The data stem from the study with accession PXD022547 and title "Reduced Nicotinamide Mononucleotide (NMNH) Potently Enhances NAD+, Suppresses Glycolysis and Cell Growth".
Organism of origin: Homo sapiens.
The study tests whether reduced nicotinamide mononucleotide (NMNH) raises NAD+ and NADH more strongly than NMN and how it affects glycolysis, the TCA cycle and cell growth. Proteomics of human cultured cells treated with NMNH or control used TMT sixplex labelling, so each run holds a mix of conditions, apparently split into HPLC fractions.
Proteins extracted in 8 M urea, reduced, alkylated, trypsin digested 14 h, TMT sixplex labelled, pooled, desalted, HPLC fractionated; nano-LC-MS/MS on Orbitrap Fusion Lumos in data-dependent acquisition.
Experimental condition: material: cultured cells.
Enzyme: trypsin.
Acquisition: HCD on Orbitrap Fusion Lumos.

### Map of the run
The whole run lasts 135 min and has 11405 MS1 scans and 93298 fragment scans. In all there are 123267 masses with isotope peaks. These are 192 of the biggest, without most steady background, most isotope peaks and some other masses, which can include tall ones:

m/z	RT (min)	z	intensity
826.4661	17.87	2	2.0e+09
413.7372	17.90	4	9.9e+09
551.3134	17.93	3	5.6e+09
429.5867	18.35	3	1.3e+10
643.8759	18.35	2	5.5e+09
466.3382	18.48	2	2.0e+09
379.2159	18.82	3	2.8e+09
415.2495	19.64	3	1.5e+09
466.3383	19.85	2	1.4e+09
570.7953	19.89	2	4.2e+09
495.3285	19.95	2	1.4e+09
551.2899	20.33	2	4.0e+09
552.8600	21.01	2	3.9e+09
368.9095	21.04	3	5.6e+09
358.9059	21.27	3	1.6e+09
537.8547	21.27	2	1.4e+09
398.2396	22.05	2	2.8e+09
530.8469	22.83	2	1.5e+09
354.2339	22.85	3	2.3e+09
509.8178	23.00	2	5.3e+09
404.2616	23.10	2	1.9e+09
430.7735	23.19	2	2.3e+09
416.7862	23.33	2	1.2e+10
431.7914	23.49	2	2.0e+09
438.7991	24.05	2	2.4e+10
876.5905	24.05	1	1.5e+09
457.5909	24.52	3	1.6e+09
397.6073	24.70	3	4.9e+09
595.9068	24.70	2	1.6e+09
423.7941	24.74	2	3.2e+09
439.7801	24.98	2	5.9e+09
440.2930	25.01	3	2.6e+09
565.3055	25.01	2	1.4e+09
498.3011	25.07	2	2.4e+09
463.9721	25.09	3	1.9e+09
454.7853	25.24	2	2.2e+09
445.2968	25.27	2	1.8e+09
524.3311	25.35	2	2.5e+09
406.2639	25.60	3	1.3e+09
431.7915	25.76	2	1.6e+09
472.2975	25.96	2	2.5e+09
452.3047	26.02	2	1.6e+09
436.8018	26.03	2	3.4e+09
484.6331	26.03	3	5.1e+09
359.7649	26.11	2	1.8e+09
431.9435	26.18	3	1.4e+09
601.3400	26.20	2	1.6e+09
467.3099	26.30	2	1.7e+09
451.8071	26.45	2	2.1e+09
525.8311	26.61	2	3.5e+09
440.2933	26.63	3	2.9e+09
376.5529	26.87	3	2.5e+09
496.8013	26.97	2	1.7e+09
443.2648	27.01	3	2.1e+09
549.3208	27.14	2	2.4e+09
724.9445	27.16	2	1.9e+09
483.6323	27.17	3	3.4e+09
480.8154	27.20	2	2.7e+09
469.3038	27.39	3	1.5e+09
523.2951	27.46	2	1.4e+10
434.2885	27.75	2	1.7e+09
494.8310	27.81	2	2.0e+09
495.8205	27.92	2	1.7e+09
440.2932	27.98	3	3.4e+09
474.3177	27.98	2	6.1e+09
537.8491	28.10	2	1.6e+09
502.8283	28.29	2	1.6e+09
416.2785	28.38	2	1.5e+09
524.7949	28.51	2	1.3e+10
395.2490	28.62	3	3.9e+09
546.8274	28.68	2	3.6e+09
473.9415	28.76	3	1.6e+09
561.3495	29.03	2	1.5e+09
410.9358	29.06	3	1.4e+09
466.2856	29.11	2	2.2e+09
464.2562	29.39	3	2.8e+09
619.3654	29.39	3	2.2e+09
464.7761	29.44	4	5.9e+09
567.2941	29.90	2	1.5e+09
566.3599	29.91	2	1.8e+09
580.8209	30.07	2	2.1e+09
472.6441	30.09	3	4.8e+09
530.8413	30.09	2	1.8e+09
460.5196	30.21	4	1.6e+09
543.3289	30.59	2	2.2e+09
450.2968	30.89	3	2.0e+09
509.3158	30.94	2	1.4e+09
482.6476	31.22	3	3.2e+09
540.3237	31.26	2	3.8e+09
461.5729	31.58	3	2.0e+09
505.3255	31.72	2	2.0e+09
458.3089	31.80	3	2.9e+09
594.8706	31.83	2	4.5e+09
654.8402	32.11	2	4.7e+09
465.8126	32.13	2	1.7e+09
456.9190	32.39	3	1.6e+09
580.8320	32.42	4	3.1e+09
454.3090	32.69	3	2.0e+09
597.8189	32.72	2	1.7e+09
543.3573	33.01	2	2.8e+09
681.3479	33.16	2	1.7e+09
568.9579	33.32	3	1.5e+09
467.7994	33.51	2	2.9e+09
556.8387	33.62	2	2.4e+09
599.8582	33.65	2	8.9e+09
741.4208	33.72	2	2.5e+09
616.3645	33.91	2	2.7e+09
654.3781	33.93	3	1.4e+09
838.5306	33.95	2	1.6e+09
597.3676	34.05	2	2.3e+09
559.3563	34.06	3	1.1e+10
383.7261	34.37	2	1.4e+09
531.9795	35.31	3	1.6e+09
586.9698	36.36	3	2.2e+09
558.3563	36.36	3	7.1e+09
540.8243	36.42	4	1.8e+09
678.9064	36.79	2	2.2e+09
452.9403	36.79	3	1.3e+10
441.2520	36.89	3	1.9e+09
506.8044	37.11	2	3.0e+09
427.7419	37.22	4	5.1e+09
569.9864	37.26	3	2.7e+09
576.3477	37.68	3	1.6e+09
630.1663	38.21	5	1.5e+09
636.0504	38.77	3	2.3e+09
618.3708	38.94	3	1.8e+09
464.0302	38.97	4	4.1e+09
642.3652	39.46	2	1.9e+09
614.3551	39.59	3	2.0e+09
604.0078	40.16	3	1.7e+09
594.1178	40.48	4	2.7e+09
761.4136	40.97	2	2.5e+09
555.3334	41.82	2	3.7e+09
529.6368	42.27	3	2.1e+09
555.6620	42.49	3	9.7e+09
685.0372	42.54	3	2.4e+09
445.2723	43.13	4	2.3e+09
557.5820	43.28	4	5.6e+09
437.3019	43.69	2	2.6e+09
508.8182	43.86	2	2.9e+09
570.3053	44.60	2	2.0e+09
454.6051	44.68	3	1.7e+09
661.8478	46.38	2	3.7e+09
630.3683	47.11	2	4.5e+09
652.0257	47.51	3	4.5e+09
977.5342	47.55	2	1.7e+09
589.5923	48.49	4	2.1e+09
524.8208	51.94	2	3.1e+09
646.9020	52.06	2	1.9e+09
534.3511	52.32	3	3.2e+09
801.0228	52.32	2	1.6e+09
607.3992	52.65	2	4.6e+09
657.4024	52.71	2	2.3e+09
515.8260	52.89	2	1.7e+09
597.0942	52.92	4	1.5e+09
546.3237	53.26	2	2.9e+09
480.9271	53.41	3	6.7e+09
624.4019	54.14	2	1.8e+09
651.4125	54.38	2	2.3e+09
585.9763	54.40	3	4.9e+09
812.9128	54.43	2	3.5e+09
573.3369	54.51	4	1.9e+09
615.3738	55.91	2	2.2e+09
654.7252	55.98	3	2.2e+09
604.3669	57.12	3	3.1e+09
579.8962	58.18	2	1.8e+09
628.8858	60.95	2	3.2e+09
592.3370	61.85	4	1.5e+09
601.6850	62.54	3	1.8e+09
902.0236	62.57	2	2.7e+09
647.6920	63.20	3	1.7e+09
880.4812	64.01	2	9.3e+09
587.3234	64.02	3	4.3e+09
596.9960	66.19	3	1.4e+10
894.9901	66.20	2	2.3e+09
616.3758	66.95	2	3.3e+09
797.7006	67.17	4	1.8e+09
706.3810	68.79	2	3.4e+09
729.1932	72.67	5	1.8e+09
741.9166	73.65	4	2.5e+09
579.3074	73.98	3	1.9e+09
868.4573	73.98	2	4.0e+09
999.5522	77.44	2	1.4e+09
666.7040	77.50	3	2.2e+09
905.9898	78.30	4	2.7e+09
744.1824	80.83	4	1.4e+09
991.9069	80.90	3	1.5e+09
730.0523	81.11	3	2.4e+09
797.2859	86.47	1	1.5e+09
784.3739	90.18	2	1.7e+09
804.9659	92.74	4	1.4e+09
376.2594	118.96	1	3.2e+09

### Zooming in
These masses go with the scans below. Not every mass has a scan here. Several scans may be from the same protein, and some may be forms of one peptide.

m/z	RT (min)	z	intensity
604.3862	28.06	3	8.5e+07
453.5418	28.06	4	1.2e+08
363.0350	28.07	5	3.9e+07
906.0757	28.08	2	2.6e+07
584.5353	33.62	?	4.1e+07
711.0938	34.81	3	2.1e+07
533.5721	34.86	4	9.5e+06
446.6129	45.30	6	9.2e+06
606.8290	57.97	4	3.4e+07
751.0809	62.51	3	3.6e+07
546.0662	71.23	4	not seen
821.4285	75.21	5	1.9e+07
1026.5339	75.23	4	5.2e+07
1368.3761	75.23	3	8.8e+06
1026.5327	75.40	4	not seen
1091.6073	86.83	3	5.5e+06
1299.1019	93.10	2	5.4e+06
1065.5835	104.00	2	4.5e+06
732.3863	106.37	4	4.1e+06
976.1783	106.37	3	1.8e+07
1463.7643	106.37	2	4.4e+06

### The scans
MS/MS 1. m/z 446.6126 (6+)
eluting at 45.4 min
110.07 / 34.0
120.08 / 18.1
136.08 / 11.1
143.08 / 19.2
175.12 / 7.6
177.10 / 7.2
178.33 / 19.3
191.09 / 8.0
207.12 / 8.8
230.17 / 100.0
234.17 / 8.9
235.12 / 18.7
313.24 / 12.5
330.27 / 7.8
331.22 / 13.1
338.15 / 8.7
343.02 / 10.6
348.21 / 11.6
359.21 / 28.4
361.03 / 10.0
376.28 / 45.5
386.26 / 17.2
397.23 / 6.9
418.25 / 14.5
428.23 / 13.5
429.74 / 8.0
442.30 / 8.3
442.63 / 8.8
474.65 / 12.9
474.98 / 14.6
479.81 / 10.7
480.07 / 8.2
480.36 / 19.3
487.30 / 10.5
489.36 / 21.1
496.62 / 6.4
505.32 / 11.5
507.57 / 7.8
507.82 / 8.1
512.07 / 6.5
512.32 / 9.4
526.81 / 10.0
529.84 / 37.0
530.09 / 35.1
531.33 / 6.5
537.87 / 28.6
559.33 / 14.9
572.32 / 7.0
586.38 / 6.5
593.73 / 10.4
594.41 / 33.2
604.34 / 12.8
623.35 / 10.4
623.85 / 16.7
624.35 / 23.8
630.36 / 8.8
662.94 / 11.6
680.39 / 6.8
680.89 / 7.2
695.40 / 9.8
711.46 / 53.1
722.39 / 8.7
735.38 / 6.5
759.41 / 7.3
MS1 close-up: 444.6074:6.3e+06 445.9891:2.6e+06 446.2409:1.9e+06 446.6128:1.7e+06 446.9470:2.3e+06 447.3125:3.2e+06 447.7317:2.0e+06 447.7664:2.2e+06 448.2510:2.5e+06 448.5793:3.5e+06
Sequences that fit:
* [+229.1629]-ESIAEHK[+229.1629]PHIDK[+229.1629]LLK[+229.1629], 99%
Source protein: Isoform 2 of Microtubule-actin cross-linking factor 1, isoforms 1/2/3/4/5 (MACF1, Q9UPN3-2) (or a close relative)
Assignments: 376.28 = y1; 489.36 = y2; 480.36 = y4^2; 537.87 = y5^2; 594.41 = y6^2; 662.94 = y7^2; 442.30 = y7^3; 711.46 = y8^2; 474.65 = y8^3; 593.73 = y9^3; 359.21 = b1; 559.33 = b3; 630.36 = b4; 759.41 = b5; 496.62 = b9^3; 428.23 = b2-H2O; 331.22 = a1; 418.25 = a2; 531.33 = a3; 338.15 = internal AEH; 348.21 = internal PHI; 586.38 = internal IDK[+229.1629]; 695.40 = internal AEHK[+229.1629]; 110.07 = Imm-H; 230.17 = tag ion; 442.63 = y7^3 iso1; 474.98 = y8^3 iso1

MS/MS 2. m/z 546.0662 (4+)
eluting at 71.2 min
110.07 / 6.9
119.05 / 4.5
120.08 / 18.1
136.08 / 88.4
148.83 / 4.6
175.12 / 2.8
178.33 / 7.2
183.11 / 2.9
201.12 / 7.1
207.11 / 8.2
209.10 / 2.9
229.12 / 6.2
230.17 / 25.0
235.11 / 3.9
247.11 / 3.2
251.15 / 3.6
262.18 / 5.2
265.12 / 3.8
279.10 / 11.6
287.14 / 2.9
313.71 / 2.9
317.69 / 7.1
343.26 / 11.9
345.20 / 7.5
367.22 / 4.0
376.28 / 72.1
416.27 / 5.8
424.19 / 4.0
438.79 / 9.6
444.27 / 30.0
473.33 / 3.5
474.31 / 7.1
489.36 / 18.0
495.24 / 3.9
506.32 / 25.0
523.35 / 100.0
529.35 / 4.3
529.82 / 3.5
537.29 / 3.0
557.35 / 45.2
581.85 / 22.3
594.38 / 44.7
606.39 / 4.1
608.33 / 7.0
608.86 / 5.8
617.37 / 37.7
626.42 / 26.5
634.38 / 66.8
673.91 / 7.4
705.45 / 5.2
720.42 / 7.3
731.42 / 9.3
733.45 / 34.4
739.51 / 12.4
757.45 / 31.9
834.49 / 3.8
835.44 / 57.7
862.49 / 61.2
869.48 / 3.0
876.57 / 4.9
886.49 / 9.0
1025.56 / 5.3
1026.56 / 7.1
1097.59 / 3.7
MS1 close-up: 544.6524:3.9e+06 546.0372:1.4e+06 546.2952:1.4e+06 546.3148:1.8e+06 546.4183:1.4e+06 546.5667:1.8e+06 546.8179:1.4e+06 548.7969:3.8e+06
Sequences that fit:
* [+229.1629]-DVIYDIASQAHLHLK[+229.1629], 99%
Source protein: NADH dehydrogenase (ubiquinone) complex I, assembly factor 6 (NDUFAF6, Q330K2)
Assignments: 376.28 = y1; 489.36 = y2; 626.42 = y3; 313.71 = y3^2; 739.51 = y4; 876.57 = y5; 438.79 = y5^2; 474.31 = y6^2; 581.85 = y8^2; 617.37 = y9^2; 673.91 = y10^2; 731.42 = y11^2; 345.20 = b1; 444.27 = b2; 557.35 = b3; 720.42 = b4; 835.44 = b5; 529.82 = y7-NH3^2; 416.27 = a2; 529.35 = a3; 201.12 = internal DI-CO; 209.10 = internal AH; 229.12 = internal DI; 251.15 = internal HL; 279.10 = internal YD; 287.14 = internal ASQ; 424.19 = internal SQAH; 110.07 = Imm-H; 136.08 = Imm-Y; 230.17 = tag ion

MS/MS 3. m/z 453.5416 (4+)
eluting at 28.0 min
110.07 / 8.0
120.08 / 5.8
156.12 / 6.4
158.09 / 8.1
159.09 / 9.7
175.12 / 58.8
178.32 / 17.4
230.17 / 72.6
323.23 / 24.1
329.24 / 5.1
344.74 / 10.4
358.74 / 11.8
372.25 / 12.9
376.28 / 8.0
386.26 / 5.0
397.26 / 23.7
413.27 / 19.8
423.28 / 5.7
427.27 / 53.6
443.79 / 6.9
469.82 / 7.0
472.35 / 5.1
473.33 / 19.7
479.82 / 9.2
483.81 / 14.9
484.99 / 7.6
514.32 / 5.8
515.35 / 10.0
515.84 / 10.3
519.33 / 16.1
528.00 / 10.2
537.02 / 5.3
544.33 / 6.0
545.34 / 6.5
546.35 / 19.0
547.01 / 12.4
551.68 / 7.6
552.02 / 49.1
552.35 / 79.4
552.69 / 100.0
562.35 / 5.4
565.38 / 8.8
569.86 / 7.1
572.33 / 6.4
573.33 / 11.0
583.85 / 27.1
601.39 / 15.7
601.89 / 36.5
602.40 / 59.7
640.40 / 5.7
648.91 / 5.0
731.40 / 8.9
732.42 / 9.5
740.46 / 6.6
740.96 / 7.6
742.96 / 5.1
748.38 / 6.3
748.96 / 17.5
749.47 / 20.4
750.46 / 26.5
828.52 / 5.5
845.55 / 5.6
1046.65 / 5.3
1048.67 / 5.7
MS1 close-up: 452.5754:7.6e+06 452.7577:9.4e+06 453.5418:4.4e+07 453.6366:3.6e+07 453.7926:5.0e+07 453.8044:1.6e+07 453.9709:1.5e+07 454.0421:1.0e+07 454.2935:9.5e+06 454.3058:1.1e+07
Sequences that fit:
* [+229.1629]-EK[+229.1629]HLAEIK[+229.1629]R, 99%
Source protein: Tumor protein D52 (TPD52, P55327)
Assignments: 175.12 = y1; 323.23 = y3^2; 845.55 = y5; 423.28 = y5^2; 479.82 = y6^2; 484.99 = y8^3; 358.74 = b2^2; 427.27 = b3^2; 483.81 = b4^2; 519.33 = b5^2; 583.85 = b6^2; 640.40 = b7^2; 546.35 = b8^3; 158.09 = y1-NH3; 515.35 = y2-NH3; 828.52 = y5-NH3; 110.07 = Imm-H; 230.17 = tag ion

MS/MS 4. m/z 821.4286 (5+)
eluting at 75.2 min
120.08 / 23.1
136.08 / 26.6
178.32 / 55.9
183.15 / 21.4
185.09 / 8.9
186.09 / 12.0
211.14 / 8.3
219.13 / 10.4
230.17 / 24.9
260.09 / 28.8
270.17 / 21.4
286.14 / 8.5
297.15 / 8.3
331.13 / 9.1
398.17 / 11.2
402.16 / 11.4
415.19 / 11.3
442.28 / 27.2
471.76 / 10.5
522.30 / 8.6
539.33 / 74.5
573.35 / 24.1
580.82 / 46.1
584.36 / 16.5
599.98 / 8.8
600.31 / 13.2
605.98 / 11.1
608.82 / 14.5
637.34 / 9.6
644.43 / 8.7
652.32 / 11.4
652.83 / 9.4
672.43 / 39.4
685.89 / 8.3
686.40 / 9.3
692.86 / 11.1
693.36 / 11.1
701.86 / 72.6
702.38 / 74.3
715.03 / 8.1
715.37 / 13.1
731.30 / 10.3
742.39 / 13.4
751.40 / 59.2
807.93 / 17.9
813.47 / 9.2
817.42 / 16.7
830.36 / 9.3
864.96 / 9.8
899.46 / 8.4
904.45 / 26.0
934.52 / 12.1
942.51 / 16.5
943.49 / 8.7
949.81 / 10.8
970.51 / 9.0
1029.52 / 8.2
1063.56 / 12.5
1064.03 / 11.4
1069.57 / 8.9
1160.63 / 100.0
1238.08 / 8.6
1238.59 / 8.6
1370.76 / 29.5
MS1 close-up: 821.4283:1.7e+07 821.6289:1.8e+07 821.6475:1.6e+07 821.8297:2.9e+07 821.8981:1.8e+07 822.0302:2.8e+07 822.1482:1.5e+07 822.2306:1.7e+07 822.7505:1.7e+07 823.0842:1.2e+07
Sequences that fit:
* VGGTK[+229.1629]PAGGDFGEVLNSAANASATTTEPLPEK[+229.1629]TQESL, 90%
Source protein: Tumor protein D52 (TPD52, P55327)
Assignments: 219.13 = y2; 934.52 = y6; 1160.63 = y8; 580.82 = y8^2; 1370.76 = y10; 685.89 = y10^2; 672.43 = b5; 1069.57 = b10; 608.82 = b11^2; 637.34 = b12^2; 701.86 = b13^2; 751.40 = b14^2; 807.93 = b15^2; 864.96 = b16^2; 297.15 = b4-H2O; 600.31 = b11-NH3^2; 692.86 = b13-H2O^2; 693.36 = b13-NH3^2; 742.39 = b14-H2O^2; 899.46 = b17-H2O^2; 970.51 = b19-H2O^2; 644.43 = a5; 183.15 = internal PL-CO; 186.09 = internal AN; 211.14 = internal PL; 286.14 = internal GEV; 398.17 = internal PAGGD; 573.35 = internal GGTK[+229.1629]; 584.36 = internal PEK[+229.1629]; 813.47 = internal PEK[+229.1629]TQ; 942.51 = internal PEK[+229.1629]TQE; 120.08 = Imm-F; 230.17 = tag ion

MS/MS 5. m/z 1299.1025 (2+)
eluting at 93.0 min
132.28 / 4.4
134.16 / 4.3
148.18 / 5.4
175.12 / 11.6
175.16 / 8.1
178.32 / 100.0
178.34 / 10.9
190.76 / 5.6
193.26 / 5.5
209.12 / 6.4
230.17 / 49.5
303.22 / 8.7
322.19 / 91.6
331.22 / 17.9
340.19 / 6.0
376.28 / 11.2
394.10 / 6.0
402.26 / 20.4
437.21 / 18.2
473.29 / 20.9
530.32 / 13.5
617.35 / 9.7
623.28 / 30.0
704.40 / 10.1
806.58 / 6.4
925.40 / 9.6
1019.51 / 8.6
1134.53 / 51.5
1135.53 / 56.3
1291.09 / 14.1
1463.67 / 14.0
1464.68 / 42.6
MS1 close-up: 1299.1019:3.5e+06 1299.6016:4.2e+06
Sequences that fit:
* [+229.1629]-TAAGSSWEDPSLLEWDADDFR, 99%
Source protein: RNA-binding protein 42 (RBM42, Q9BTD8)
Assignments: 175.12 = y1; 322.19 = y2; 437.21 = y3; 623.28 = y5; 1463.67 = y12; 331.22 = b1; 402.26 = b2; 473.29 = b3; 530.32 = b4; 617.35 = b5; 1019.51 = b8; 1134.53 = b9; 303.22 = a1; 230.17 = tag ion; 1135.53 = b9 iso1

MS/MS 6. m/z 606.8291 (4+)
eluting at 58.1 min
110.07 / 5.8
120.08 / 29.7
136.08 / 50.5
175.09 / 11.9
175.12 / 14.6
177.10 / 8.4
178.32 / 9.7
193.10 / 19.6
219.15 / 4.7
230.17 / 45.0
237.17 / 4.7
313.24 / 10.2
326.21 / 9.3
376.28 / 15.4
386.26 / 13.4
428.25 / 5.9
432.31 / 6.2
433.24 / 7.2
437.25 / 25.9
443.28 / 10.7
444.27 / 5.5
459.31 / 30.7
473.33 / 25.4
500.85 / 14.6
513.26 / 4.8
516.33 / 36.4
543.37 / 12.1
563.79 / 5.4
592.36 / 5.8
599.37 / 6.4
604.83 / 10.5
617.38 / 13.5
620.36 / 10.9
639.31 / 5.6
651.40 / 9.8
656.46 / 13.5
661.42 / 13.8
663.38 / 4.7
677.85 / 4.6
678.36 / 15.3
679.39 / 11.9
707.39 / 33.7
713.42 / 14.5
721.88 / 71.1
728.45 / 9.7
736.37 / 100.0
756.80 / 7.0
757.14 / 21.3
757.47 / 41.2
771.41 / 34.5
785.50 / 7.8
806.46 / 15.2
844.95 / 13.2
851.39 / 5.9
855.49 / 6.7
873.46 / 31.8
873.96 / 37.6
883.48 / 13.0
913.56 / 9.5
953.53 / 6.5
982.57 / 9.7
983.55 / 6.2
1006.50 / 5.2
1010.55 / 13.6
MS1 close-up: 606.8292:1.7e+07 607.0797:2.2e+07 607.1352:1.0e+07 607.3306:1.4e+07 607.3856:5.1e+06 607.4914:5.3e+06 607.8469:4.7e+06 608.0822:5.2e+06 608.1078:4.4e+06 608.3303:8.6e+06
Sequences that fit:
* TK[+229.1629]GYGFVSFK[+229.1629]DPSDYVR, 99%
Source protein: RNA-binding protein 42 (RBM42, Q9BTD8)
Assignments: 175.12 = y1; 437.25 = y3; 639.31 = y5; 736.37 = y6; 851.39 = y7; 604.83 = y8^2; 678.36 = y9^2; 721.88 = y10^2; 771.41 = y11^2; 844.95 = y12^2; 873.46 = y13^2; 459.31 = b2; 516.33 = b3; 679.39 = b4; 883.48 = b6; 433.24 = b6-H2O^2; 651.40 = a4; 855.49 = a6; 592.36 = internal SFK[+229.1629]; 620.36 = internal FK[+229.1629]D; 707.39 = internal SFK[+229.1629]D; 120.08 = Imm-F; 136.08 = Imm-Y; 230.17 = tag ion; 873.96 = y13^2 iso1

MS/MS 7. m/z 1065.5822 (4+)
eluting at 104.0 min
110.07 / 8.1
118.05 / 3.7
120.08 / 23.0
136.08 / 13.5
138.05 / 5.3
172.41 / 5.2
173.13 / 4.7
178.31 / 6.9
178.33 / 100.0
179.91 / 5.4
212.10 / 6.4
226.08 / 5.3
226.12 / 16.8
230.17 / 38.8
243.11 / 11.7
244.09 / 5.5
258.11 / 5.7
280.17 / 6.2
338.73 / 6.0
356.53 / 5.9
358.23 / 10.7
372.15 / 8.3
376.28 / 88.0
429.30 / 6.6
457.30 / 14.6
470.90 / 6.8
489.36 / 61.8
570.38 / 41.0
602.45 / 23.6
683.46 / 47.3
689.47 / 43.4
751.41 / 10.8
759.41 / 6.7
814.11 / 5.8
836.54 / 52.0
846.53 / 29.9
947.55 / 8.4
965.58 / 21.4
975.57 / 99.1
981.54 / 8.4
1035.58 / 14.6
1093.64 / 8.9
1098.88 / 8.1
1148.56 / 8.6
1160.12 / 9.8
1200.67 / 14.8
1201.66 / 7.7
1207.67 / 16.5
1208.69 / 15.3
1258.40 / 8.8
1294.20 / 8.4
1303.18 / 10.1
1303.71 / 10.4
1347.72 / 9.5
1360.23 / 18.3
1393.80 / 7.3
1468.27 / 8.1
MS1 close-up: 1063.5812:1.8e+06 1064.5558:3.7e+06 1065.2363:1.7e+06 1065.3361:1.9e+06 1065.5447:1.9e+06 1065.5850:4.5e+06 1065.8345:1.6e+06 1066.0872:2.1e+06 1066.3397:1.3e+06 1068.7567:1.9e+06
Sequences that fit:
* [+229.1629]-QVLLYEPQVN[+0.9840]SPK[+229.1629]DFTEGTLFSVNQEFSLIK[+229.1629], 35%
* [+229.1629]-QVLLYEPQVNSPK[+229.1629]DFTEGTLFSVN[+0.9840]QEFSLIK[+229.1629], 25%
The fragments leave the site open.
Source protein: Cullin-5 (CUL5, Q93034), if the peptide is right
Assignments (best match): 376.28 = y1; 489.36 = y2; 602.45 = y3; 689.47 = y4; 836.54 = y5; 965.58 = y6; 1093.64 = y7; 1207.67 = y8; 1393.80 = y10; 358.23 = b1; 457.30 = b2; 570.38 = b3; 683.46 = b4; 846.53 = b5; 975.57 = b6; 1200.67 = b8; 1160.12 = b16^2; 1303.71 = b19^2; 1360.23 = b20^2; 1468.27 = b22-H2O^2; 429.30 = a2; 226.12 = internal PQ; 243.11 = internal NQ; 258.11 = internal QE; 372.15 = internal NQE; 120.08 = Imm-F; 136.08 = Imm-Y; 230.17 = tag ion

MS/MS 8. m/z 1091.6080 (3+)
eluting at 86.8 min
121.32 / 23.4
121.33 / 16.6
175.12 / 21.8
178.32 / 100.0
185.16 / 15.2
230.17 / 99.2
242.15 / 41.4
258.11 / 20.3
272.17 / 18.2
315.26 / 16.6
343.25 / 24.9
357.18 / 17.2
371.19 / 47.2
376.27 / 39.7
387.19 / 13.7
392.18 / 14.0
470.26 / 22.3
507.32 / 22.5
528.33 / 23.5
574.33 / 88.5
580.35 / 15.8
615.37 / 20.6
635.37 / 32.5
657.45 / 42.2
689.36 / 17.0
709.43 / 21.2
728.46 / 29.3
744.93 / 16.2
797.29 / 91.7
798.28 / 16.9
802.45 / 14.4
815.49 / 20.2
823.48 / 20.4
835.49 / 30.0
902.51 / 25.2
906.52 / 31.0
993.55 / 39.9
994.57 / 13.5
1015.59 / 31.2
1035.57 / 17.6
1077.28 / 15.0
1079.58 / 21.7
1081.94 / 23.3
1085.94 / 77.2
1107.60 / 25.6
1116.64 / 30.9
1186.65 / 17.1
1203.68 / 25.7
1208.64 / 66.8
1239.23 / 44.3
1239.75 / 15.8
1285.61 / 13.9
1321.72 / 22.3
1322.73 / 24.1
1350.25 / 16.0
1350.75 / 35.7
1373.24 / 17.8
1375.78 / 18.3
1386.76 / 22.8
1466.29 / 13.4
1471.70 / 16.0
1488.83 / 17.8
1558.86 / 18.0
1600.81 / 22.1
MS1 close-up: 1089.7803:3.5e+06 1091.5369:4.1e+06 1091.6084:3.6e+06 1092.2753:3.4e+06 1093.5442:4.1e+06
Sequences that fit:
* [+229.1629]-IGQSLSSLTSPAEQGVLSEK[+229.1629]IDSLQAR, 99%
Source protein: Isoform 2 of Microtubule-actin cross-linking factor 1, isoforms 1/2/3/4/5 (MACF1, Q9UPN3-2) (or a close relative)
Assignments: 175.12 = y1; 574.33 = y5; 689.36 = y6; 802.45 = y7; 580.35 = y8^2; 1375.78 = y10; 744.93 = y11^2; 1035.57 = y17^2; 1373.24 = y24^2; 343.25 = b1; 528.33 = b3; 615.37 = b4; 728.46 = b5; 815.49 = b6; 902.51 = b7; 1015.59 = b8; 1116.64 = b9; 1203.68 = b10; 1350.25 = b22^2; 1186.65 = b10-NH3; 315.26 = a1; 1085.94 = precursor-NH3^3; 357.18 = internal TSPA; 230.17 = tag ion; 1350.75 = b22^2 iso1

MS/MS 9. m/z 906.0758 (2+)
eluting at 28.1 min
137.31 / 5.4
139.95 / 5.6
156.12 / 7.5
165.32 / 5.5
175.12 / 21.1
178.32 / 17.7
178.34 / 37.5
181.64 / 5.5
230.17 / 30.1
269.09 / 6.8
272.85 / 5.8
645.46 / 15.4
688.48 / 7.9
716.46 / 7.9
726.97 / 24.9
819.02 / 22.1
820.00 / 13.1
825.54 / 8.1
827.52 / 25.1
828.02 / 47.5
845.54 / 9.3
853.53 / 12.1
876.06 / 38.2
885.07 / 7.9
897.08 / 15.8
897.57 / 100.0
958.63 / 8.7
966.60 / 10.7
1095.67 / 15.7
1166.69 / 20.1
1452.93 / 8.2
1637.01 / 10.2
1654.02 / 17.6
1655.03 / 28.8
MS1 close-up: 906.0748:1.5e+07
Sequences that fit:
* [+229.1629]-EK[+229.1629]HLAEIK[+229.1629]R, 99%
Source protein: Tumor protein D52 (TPD52, P55327)
Assignments: 175.12 = y1; 645.46 = y3; 845.54 = y5; 958.63 = y6; 1095.67 = y7; 1452.93 = y8; 726.97 = y8^2; 716.46 = b2; 853.53 = b3; 966.60 = b4; 1166.69 = b6; 1637.01 = b8; 819.02 = b8^2; 827.52 = y5-H2O; 688.48 = a2; 825.54 = a3; 897.08 = precursor-H2O^2; 897.57 = precursor-NH3^2; 230.17 = tag ion

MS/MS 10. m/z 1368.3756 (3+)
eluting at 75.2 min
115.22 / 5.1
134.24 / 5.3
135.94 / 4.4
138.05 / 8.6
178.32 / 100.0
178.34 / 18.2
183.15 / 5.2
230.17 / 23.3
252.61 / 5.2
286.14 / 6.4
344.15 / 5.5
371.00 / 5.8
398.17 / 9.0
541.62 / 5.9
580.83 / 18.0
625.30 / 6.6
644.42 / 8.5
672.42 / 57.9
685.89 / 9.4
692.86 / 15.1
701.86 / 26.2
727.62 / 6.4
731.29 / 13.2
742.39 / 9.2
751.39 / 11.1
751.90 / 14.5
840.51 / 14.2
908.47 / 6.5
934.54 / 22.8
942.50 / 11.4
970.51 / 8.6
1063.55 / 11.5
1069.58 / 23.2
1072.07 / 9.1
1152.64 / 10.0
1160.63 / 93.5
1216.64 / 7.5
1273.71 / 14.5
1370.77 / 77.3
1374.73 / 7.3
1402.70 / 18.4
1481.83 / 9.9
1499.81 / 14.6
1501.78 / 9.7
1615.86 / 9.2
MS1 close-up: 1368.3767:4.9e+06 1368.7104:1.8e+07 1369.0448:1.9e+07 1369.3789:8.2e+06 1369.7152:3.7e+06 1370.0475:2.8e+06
Same neutral mass as scan 4, in a different charge state and at about the same time. The peaks in common include scan 4's b10, b13^2, b14^2, y6, y8, y8^2, y10 and y10^2.
Sequences that fit:
* VGGTK[+229.1629]PAGGDFGEVLNSAANASATTTEPLPEK[+229.1629]TQESL, 90%
Source protein: Tumor protein D52 (TPD52, P55327)
Assignments: 934.54 = y6; 1160.63 = y8; 580.83 = y8^2; 1273.71 = y9; 1370.77 = y10; 685.89 = y10^2; 1499.81 = y11; 672.42 = b5; 840.51 = b7; 1069.58 = b10; 1216.64 = b11; 1402.70 = b13; 701.86 = b13^2; 1501.78 = b14; 751.39 = b14^2; 908.47 = b17^2; 1481.83 = y11-H2O; 692.86 = b13-H2O^2; 742.39 = b14-H2O^2; 970.51 = b19-H2O^2; 1063.55 = b21-NH3^2; 286.14 = internal GEV; 344.15 = internal NSAA; 398.17 = internal PAGGD; 230.17 = tag ion

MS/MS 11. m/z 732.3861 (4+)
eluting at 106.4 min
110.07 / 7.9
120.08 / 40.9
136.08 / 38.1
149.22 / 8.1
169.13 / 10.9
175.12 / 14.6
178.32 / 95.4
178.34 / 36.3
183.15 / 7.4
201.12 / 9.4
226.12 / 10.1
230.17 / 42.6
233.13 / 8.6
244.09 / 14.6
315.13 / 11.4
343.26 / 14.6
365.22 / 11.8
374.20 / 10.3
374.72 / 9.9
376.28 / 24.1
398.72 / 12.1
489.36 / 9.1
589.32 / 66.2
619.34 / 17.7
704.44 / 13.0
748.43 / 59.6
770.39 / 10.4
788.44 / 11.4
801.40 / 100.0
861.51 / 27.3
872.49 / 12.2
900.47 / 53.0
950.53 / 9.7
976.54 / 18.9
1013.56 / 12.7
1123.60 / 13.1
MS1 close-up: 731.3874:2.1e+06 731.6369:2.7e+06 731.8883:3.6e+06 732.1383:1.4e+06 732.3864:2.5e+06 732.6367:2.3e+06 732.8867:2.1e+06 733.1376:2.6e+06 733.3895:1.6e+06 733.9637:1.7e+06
Sequences that fit:
* [+229.1629]-IMDPDVITGYNIQNFDLPYLISR, 99%
Source protein: DNA polymerase delta catalytic subunit (POLD1, P28340)
Assignments: 175.12 = y1; 748.43 = y6; 374.72 = y6^2; 861.51 = y7; 976.54 = y8; 1123.60 = y9; 619.34 = y10^2; 343.26 = b1; 589.32 = b3; 801.40 = b5; 900.47 = b6; 1013.56 = b7; 201.12 = internal IS; 374.20 = internal LPY; 120.08 = Imm-F; 136.08 = Imm-Y; 230.17 = tag ion

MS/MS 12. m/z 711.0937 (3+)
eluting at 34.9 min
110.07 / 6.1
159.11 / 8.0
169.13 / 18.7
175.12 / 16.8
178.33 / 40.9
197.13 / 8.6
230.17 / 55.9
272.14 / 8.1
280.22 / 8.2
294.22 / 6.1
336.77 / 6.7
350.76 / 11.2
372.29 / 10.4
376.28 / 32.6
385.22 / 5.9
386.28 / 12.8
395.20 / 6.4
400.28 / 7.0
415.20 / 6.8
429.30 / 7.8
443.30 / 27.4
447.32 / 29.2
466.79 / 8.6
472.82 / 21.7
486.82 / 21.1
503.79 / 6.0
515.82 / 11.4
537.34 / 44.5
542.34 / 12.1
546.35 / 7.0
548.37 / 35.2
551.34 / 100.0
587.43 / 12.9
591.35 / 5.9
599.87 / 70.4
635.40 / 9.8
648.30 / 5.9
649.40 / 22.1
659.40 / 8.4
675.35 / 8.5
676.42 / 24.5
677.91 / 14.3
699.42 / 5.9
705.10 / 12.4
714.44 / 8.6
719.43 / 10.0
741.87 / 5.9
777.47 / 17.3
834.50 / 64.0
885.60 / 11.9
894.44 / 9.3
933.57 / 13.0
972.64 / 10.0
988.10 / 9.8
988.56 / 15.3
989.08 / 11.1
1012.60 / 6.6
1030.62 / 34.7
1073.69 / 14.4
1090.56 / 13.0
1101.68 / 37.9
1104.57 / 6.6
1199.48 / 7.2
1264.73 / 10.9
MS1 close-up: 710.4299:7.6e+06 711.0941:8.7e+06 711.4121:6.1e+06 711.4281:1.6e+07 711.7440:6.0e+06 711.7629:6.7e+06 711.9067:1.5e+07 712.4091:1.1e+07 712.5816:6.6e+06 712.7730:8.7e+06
Sequences that fit:
* [+229.1629]-K[+229.1629]LANSEPVGTQTAK[+229.1629], 99%
Source protein: Isoform 2 of Microtubule-actin cross-linking factor 1, isoforms 1/2/3/4/5 (MACF1, Q9UPN3-2) (or a close relative)
Assignments: 376.28 = y1; 447.32 = y2; 548.37 = y3; 676.42 = y4; 777.47 = y5; 834.50 = y6; 933.57 = y7; 1030.62 = y8; 515.82 = y8^2; 587.43 = b1; 294.22 = b1^2; 350.76 = b2^2; 386.28 = b3^2; 885.60 = b4; 443.30 = b4^2; 972.64 = b5; 486.82 = b5^2; 1101.68 = b6; 551.34 = b6^2; 599.87 = b7^2; 649.40 = b8^2; 677.91 = b9^2; 429.30 = y2-H2O; 659.40 = y4-NH3; 542.34 = b6-H2O^2; 591.35 = b7-NH3^2; 719.43 = b10-H2O^2; 1073.69 = a6; 705.10 = precursor-H2O^3; 169.13 = internal PV-CO; 197.13 = internal PV; 230.17 = tag ion

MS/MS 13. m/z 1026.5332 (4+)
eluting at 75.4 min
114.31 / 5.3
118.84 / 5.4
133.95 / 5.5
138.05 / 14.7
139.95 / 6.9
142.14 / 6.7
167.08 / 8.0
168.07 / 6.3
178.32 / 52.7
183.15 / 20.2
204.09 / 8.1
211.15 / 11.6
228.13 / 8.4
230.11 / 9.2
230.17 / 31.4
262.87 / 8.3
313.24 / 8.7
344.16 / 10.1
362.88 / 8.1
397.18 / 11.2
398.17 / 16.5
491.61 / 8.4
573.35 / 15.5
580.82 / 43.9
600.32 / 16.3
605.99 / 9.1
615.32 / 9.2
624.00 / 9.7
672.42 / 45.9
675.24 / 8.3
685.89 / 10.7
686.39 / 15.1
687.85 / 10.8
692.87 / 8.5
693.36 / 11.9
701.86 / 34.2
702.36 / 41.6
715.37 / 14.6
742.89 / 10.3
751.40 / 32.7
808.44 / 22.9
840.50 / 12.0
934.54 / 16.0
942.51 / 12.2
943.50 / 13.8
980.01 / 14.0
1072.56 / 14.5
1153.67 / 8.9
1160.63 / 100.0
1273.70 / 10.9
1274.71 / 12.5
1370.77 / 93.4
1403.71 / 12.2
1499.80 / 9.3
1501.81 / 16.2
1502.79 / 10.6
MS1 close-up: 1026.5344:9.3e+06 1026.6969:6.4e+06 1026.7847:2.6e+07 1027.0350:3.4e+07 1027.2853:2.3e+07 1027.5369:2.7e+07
The same neutral mass as scan 10, in a different charge state and at about the same time. Recurring here: scan 10's b13^2, b14^2, y6, y8, y8^2, y10, y10^2 and y11.
Sequences that fit:
* VGGTK[+229.1629]PAGGDFGEVLNSAANASATTTEPLPEK[+229.1629]TQESL, 90%
Source protein: Tumor protein D52 (TPD52, P55327)
Assignments: 934.54 = y6; 1160.63 = y8; 580.82 = y8^2; 1370.77 = y10; 685.89 = y10^2; 1499.80 = y11; 672.42 = b5; 840.50 = b7; 701.86 = b13^2; 751.40 = b14^2; 600.32 = b11-NH3^2; 692.87 = b13-H2O^2; 693.36 = b13-NH3^2; 742.89 = b14-NH3^2; 183.15 = internal PL-CO; 211.15 = internal PL; 228.13 = internal LN; 230.11 = internal TQ; 398.17 = internal PAGGD; 573.35 = internal GGTK[+229.1629]; 942.51 = internal PEK[+229.1629]TQE; 230.17 = tag ion; 686.39 = y10^2 iso1; 702.36 = b13^2 iso1

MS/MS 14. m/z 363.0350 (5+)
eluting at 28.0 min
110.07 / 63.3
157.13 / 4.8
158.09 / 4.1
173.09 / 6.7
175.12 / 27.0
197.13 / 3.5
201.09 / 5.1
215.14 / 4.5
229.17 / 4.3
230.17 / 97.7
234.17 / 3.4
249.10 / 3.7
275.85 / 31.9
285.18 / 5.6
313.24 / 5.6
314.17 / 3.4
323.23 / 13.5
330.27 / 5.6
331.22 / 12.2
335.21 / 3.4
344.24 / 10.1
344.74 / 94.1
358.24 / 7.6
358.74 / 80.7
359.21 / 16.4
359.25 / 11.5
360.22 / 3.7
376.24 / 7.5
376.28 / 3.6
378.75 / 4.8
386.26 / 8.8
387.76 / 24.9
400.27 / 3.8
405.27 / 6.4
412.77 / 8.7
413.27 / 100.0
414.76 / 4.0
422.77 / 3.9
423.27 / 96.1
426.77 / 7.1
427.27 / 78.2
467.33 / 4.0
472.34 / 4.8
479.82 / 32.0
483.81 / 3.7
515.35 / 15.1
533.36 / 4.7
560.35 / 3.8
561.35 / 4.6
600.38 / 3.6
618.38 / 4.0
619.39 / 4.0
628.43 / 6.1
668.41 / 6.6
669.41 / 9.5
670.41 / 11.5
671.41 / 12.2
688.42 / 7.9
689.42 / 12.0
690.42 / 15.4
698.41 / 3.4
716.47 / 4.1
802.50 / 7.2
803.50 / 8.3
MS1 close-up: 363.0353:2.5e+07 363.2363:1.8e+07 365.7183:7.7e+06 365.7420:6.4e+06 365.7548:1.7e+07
Same neutral mass as scan 3, in a different charge state and at about the same time. Shared peaks include that scan's b2^2, b3^2, b4^2, y1, y3^2, y5^2 and y6^2.
Sequences that fit:
* [+229.1629]-EK[+229.1629]HLAEIK[+229.1629]R, 99%
Source protein: Tumor protein D52 (TPD52, P55327)
Assignments: 175.12 = y1; 323.23 = y3^2; 387.76 = y4^2; 423.27 = y5^2; 479.82 = y6^2; 359.21 = b1; 716.47 = b2; 358.74 = b2^2; 427.27 = b3^2; 285.18 = b3^3; 483.81 = b4^2; 158.09 = y1-NH3; 515.35 = y2-NH3; 628.43 = y3-NH3; 378.75 = y4-H2O^2; 414.76 = y5-NH3^2; 331.22 = a1; 173.09 = internal AE-CO; 201.09 = internal AE; 314.17 = internal LAE; 110.07 = Imm-H; 230.17 = tag ion

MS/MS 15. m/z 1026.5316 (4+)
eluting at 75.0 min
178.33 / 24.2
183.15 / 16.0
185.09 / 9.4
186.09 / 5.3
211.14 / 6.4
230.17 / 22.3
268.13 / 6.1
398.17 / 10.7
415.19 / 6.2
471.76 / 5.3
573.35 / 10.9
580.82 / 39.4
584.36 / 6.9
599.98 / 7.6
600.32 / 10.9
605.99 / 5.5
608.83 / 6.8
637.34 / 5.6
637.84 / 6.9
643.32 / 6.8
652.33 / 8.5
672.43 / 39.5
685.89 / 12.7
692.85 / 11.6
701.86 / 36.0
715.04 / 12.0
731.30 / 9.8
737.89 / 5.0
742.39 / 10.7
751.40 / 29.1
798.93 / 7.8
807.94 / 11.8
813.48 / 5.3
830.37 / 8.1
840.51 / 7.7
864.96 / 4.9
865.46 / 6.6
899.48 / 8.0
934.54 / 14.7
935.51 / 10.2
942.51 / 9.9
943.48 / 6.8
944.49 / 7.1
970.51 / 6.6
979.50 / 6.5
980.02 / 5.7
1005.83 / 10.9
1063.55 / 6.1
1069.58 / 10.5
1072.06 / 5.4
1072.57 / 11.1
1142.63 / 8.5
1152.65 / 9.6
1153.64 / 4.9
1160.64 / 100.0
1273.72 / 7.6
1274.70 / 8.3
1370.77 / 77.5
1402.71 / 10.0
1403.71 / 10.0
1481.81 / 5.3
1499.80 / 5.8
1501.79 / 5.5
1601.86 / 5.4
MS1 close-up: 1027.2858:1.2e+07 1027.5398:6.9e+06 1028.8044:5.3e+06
The same precursor as scan 13 and at about the same time. Recurring here: that scan's b7, b13^2, b14^2, y6, y8, y8^2, y10 and y10^2.
Sequences that fit:
* VGGTK[+229.1629]PAGGDFGEVLNSAANASATTTEPLPEK[+229.1629]TQESL, 90%
Source protein: Tumor protein D52 (TPD52, P55327)
Assignments: 934.54 = y6; 1160.64 = y8; 580.82 = y8^2; 1273.72 = y9; 1370.77 = y10; 685.89 = y10^2; 672.43 = b5; 840.51 = b7; 1069.58 = b10; 608.83 = b11^2; 637.34 = b12^2; 1402.71 = b13; 701.86 = b13^2; 1501.79 = b14; 751.40 = b14^2; 807.94 = b15^2; 864.96 = b16^2; 979.50 = b19^2; 1072.06 = b21^2; 1142.63 = y8-H2O; 1481.81 = y11-H2O; 600.32 = b11-NH3^2; 692.85 = b13-H2O^2; 742.39 = b14-H2O^2; 798.93 = b15-H2O^2; 899.48 = b17-H2O^2; 970.51 = b19-H2O^2; 1063.55 = b21-NH3^2; 183.15 = internal PL-CO; 186.09 = internal AN; 211.14 = internal PL; 398.17 = internal PAGGD; 573.35 = internal GGTK[+229.1629]; 584.36 = internal PEK[+229.1629]; 942.51 = internal PEK[+229.1629]TQE; 230.17 = tag ion; 637.84 = b12^2 iso1; 865.46 = b16^2 iso1; 1072.57 = b21^2 iso1; 1403.71 = b13 iso1

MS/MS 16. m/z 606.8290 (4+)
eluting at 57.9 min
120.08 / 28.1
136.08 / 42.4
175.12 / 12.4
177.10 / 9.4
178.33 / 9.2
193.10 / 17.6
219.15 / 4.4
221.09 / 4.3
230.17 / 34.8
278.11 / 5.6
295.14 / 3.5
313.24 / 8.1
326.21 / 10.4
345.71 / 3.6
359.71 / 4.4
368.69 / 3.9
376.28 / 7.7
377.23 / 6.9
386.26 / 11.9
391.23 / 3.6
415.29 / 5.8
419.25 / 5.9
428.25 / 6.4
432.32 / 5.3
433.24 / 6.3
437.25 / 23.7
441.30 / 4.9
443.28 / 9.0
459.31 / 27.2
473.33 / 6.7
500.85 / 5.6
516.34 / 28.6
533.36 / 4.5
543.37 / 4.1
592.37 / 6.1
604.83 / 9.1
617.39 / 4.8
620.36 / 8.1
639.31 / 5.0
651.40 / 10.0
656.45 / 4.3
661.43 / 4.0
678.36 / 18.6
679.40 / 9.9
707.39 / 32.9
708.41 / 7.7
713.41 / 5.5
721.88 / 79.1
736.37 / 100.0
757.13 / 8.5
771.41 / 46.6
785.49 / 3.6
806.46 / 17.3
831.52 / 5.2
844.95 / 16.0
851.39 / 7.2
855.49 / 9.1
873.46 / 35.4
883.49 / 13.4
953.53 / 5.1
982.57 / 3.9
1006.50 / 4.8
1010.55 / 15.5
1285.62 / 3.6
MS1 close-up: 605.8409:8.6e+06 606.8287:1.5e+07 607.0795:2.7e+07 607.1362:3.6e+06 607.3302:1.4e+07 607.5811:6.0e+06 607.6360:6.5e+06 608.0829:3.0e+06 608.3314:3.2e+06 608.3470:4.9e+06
Same precursor as scan 6 and at about the same time. The peaks in common include scan 6's y6, y7, y8^2, y9^2, y10^2, y11^2, y12^2 and y13^2.
Sequences that fit:
* TK[+229.1629]GYGFVSFK[+229.1629]DPSDYVR, 99%
Source protein: RNA-binding protein 42 (RBM42, Q9BTD8)
Assignments: 175.12 = y1; 437.25 = y3; 639.31 = y5; 736.37 = y6; 368.69 = y6^2; 851.39 = y7; 604.83 = y8^2; 678.36 = y9^2; 721.88 = y10^2; 771.41 = y11^2; 844.95 = y12^2; 873.46 = y13^2; 459.31 = b2; 516.34 = b3; 679.40 = b4; 883.49 = b6; 982.57 = b7; 441.30 = b2-H2O; 359.71 = b5-H2O^2; 433.24 = b6-H2O^2; 651.40 = a4; 855.49 = a6; 193.10 = internal GY-CO; 221.09 = internal GY; 278.11 = internal GYG; 415.29 = internal K[+229.1629]G; 592.37 = internal SFK[+229.1629]; 620.36 = internal FK[+229.1629]D; 707.39 = internal SFK[+229.1629]D; 120.08 = Imm-F; 136.08 = Imm-Y; 230.17 = tag ion

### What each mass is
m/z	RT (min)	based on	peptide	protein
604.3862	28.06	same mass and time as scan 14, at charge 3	[+229.1629]-EK[+229.1629]HLAEIK[+229.1629]R	TPD52
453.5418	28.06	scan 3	[+229.1629]-EK[+229.1629]HLAEIK[+229.1629]R	TPD52
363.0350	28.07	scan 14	[+229.1629]-EK[+229.1629]HLAEIK[+229.1629]R	TPD52
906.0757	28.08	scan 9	[+229.1629]-EK[+229.1629]HLAEIK[+229.1629]R	TPD52
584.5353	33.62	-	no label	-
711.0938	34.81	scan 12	[+229.1629]-K[+229.1629]LANSEPVGTQTAK[+229.1629]	MACF1 (or a close relative)
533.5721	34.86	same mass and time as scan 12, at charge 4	[+229.1629]-K[+229.1629]LANSEPVGTQTAK[+229.1629]	MACF1 (or a close relative)
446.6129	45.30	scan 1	[+229.1629]-ESIAEHK[+229.1629]PHIDK[+229.1629]LLK[+229.1629]	MACF1 (or a close relative)
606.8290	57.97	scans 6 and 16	TK[+229.1629]GYGFVSFK[+229.1629]DPSDYVR	RBM42
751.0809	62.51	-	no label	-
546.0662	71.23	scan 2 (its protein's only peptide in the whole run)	[+229.1629]-DVIYDIASQAHLHLK[+229.1629]	NDUFAF6 (rests on one peptide)
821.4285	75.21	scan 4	VGGTK[+229.1629]PAGGDFGEVLNSAANASATTTEPLPEK[+229.1629]TQESL	TPD52
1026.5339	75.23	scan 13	VGGTK[+229.1629]PAGGDFGEVLNSAANASATTTEPLPEK[+229.1629]TQESL	TPD52
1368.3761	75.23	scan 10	VGGTK[+229.1629]PAGGDFGEVLNSAANASATTTEPLPEK[+229.1629]TQESL	TPD52
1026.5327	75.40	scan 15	VGGTK[+229.1629]PAGGDFGEVLNSAANASATTTEPLPEK[+229.1629]TQESL	TPD52
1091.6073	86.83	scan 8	[+229.1629]-IGQSLSSLTSPAEQGVLSEK[+229.1629]IDSLQAR	MACF1 (or a close relative)
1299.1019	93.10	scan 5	[+229.1629]-TAAGSSWEDPSLLEWDADDFR	RBM42
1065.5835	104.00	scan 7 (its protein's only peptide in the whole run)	[+229.1629]-QVLLYEPQVN[+0.9840]SPK[+229.1629]DFTEGTLFSVNQEFSLIK[+229.1629] (only a guess)	CUL5, if the peptide is right (rests on one peptide)
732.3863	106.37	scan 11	[+229.1629]-IMDPDVITGYNIQNFDLPYLISR	POLD1
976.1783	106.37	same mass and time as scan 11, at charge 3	[+229.1629]-IMDPDVITGYNIQNFDLPYLISR	POLD1
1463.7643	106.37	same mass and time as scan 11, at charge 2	[+229.1629]-IMDPDVITGYNIQNFDLPYLISR	POLD1

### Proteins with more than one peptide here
- Scans 1, 8 and 12: 3 peptides of Isoform 2 of Microtubule-actin cross-linking factor 1, isoforms 1/2/3/4/5 (MACF1, Q9UPN3-2). These scans cover residues 3408-3421, 3449-3475 and 3870-3884 of its 5430 residues. Each could also come from a close relative.
- Scans 3, 4, 9, 10, 13, 14 and 15: 2 peptides of Tumor protein D52 (TPD52, P55327). These scans cover residues 101-109 and 188-224 of its 224 residues.
- Scans 5, 6 and 16: 2 peptides of RNA-binding protein 42 (RBM42, Q9BTD8). These scans cover residues 362-382 and 421-437 of its 480 residues.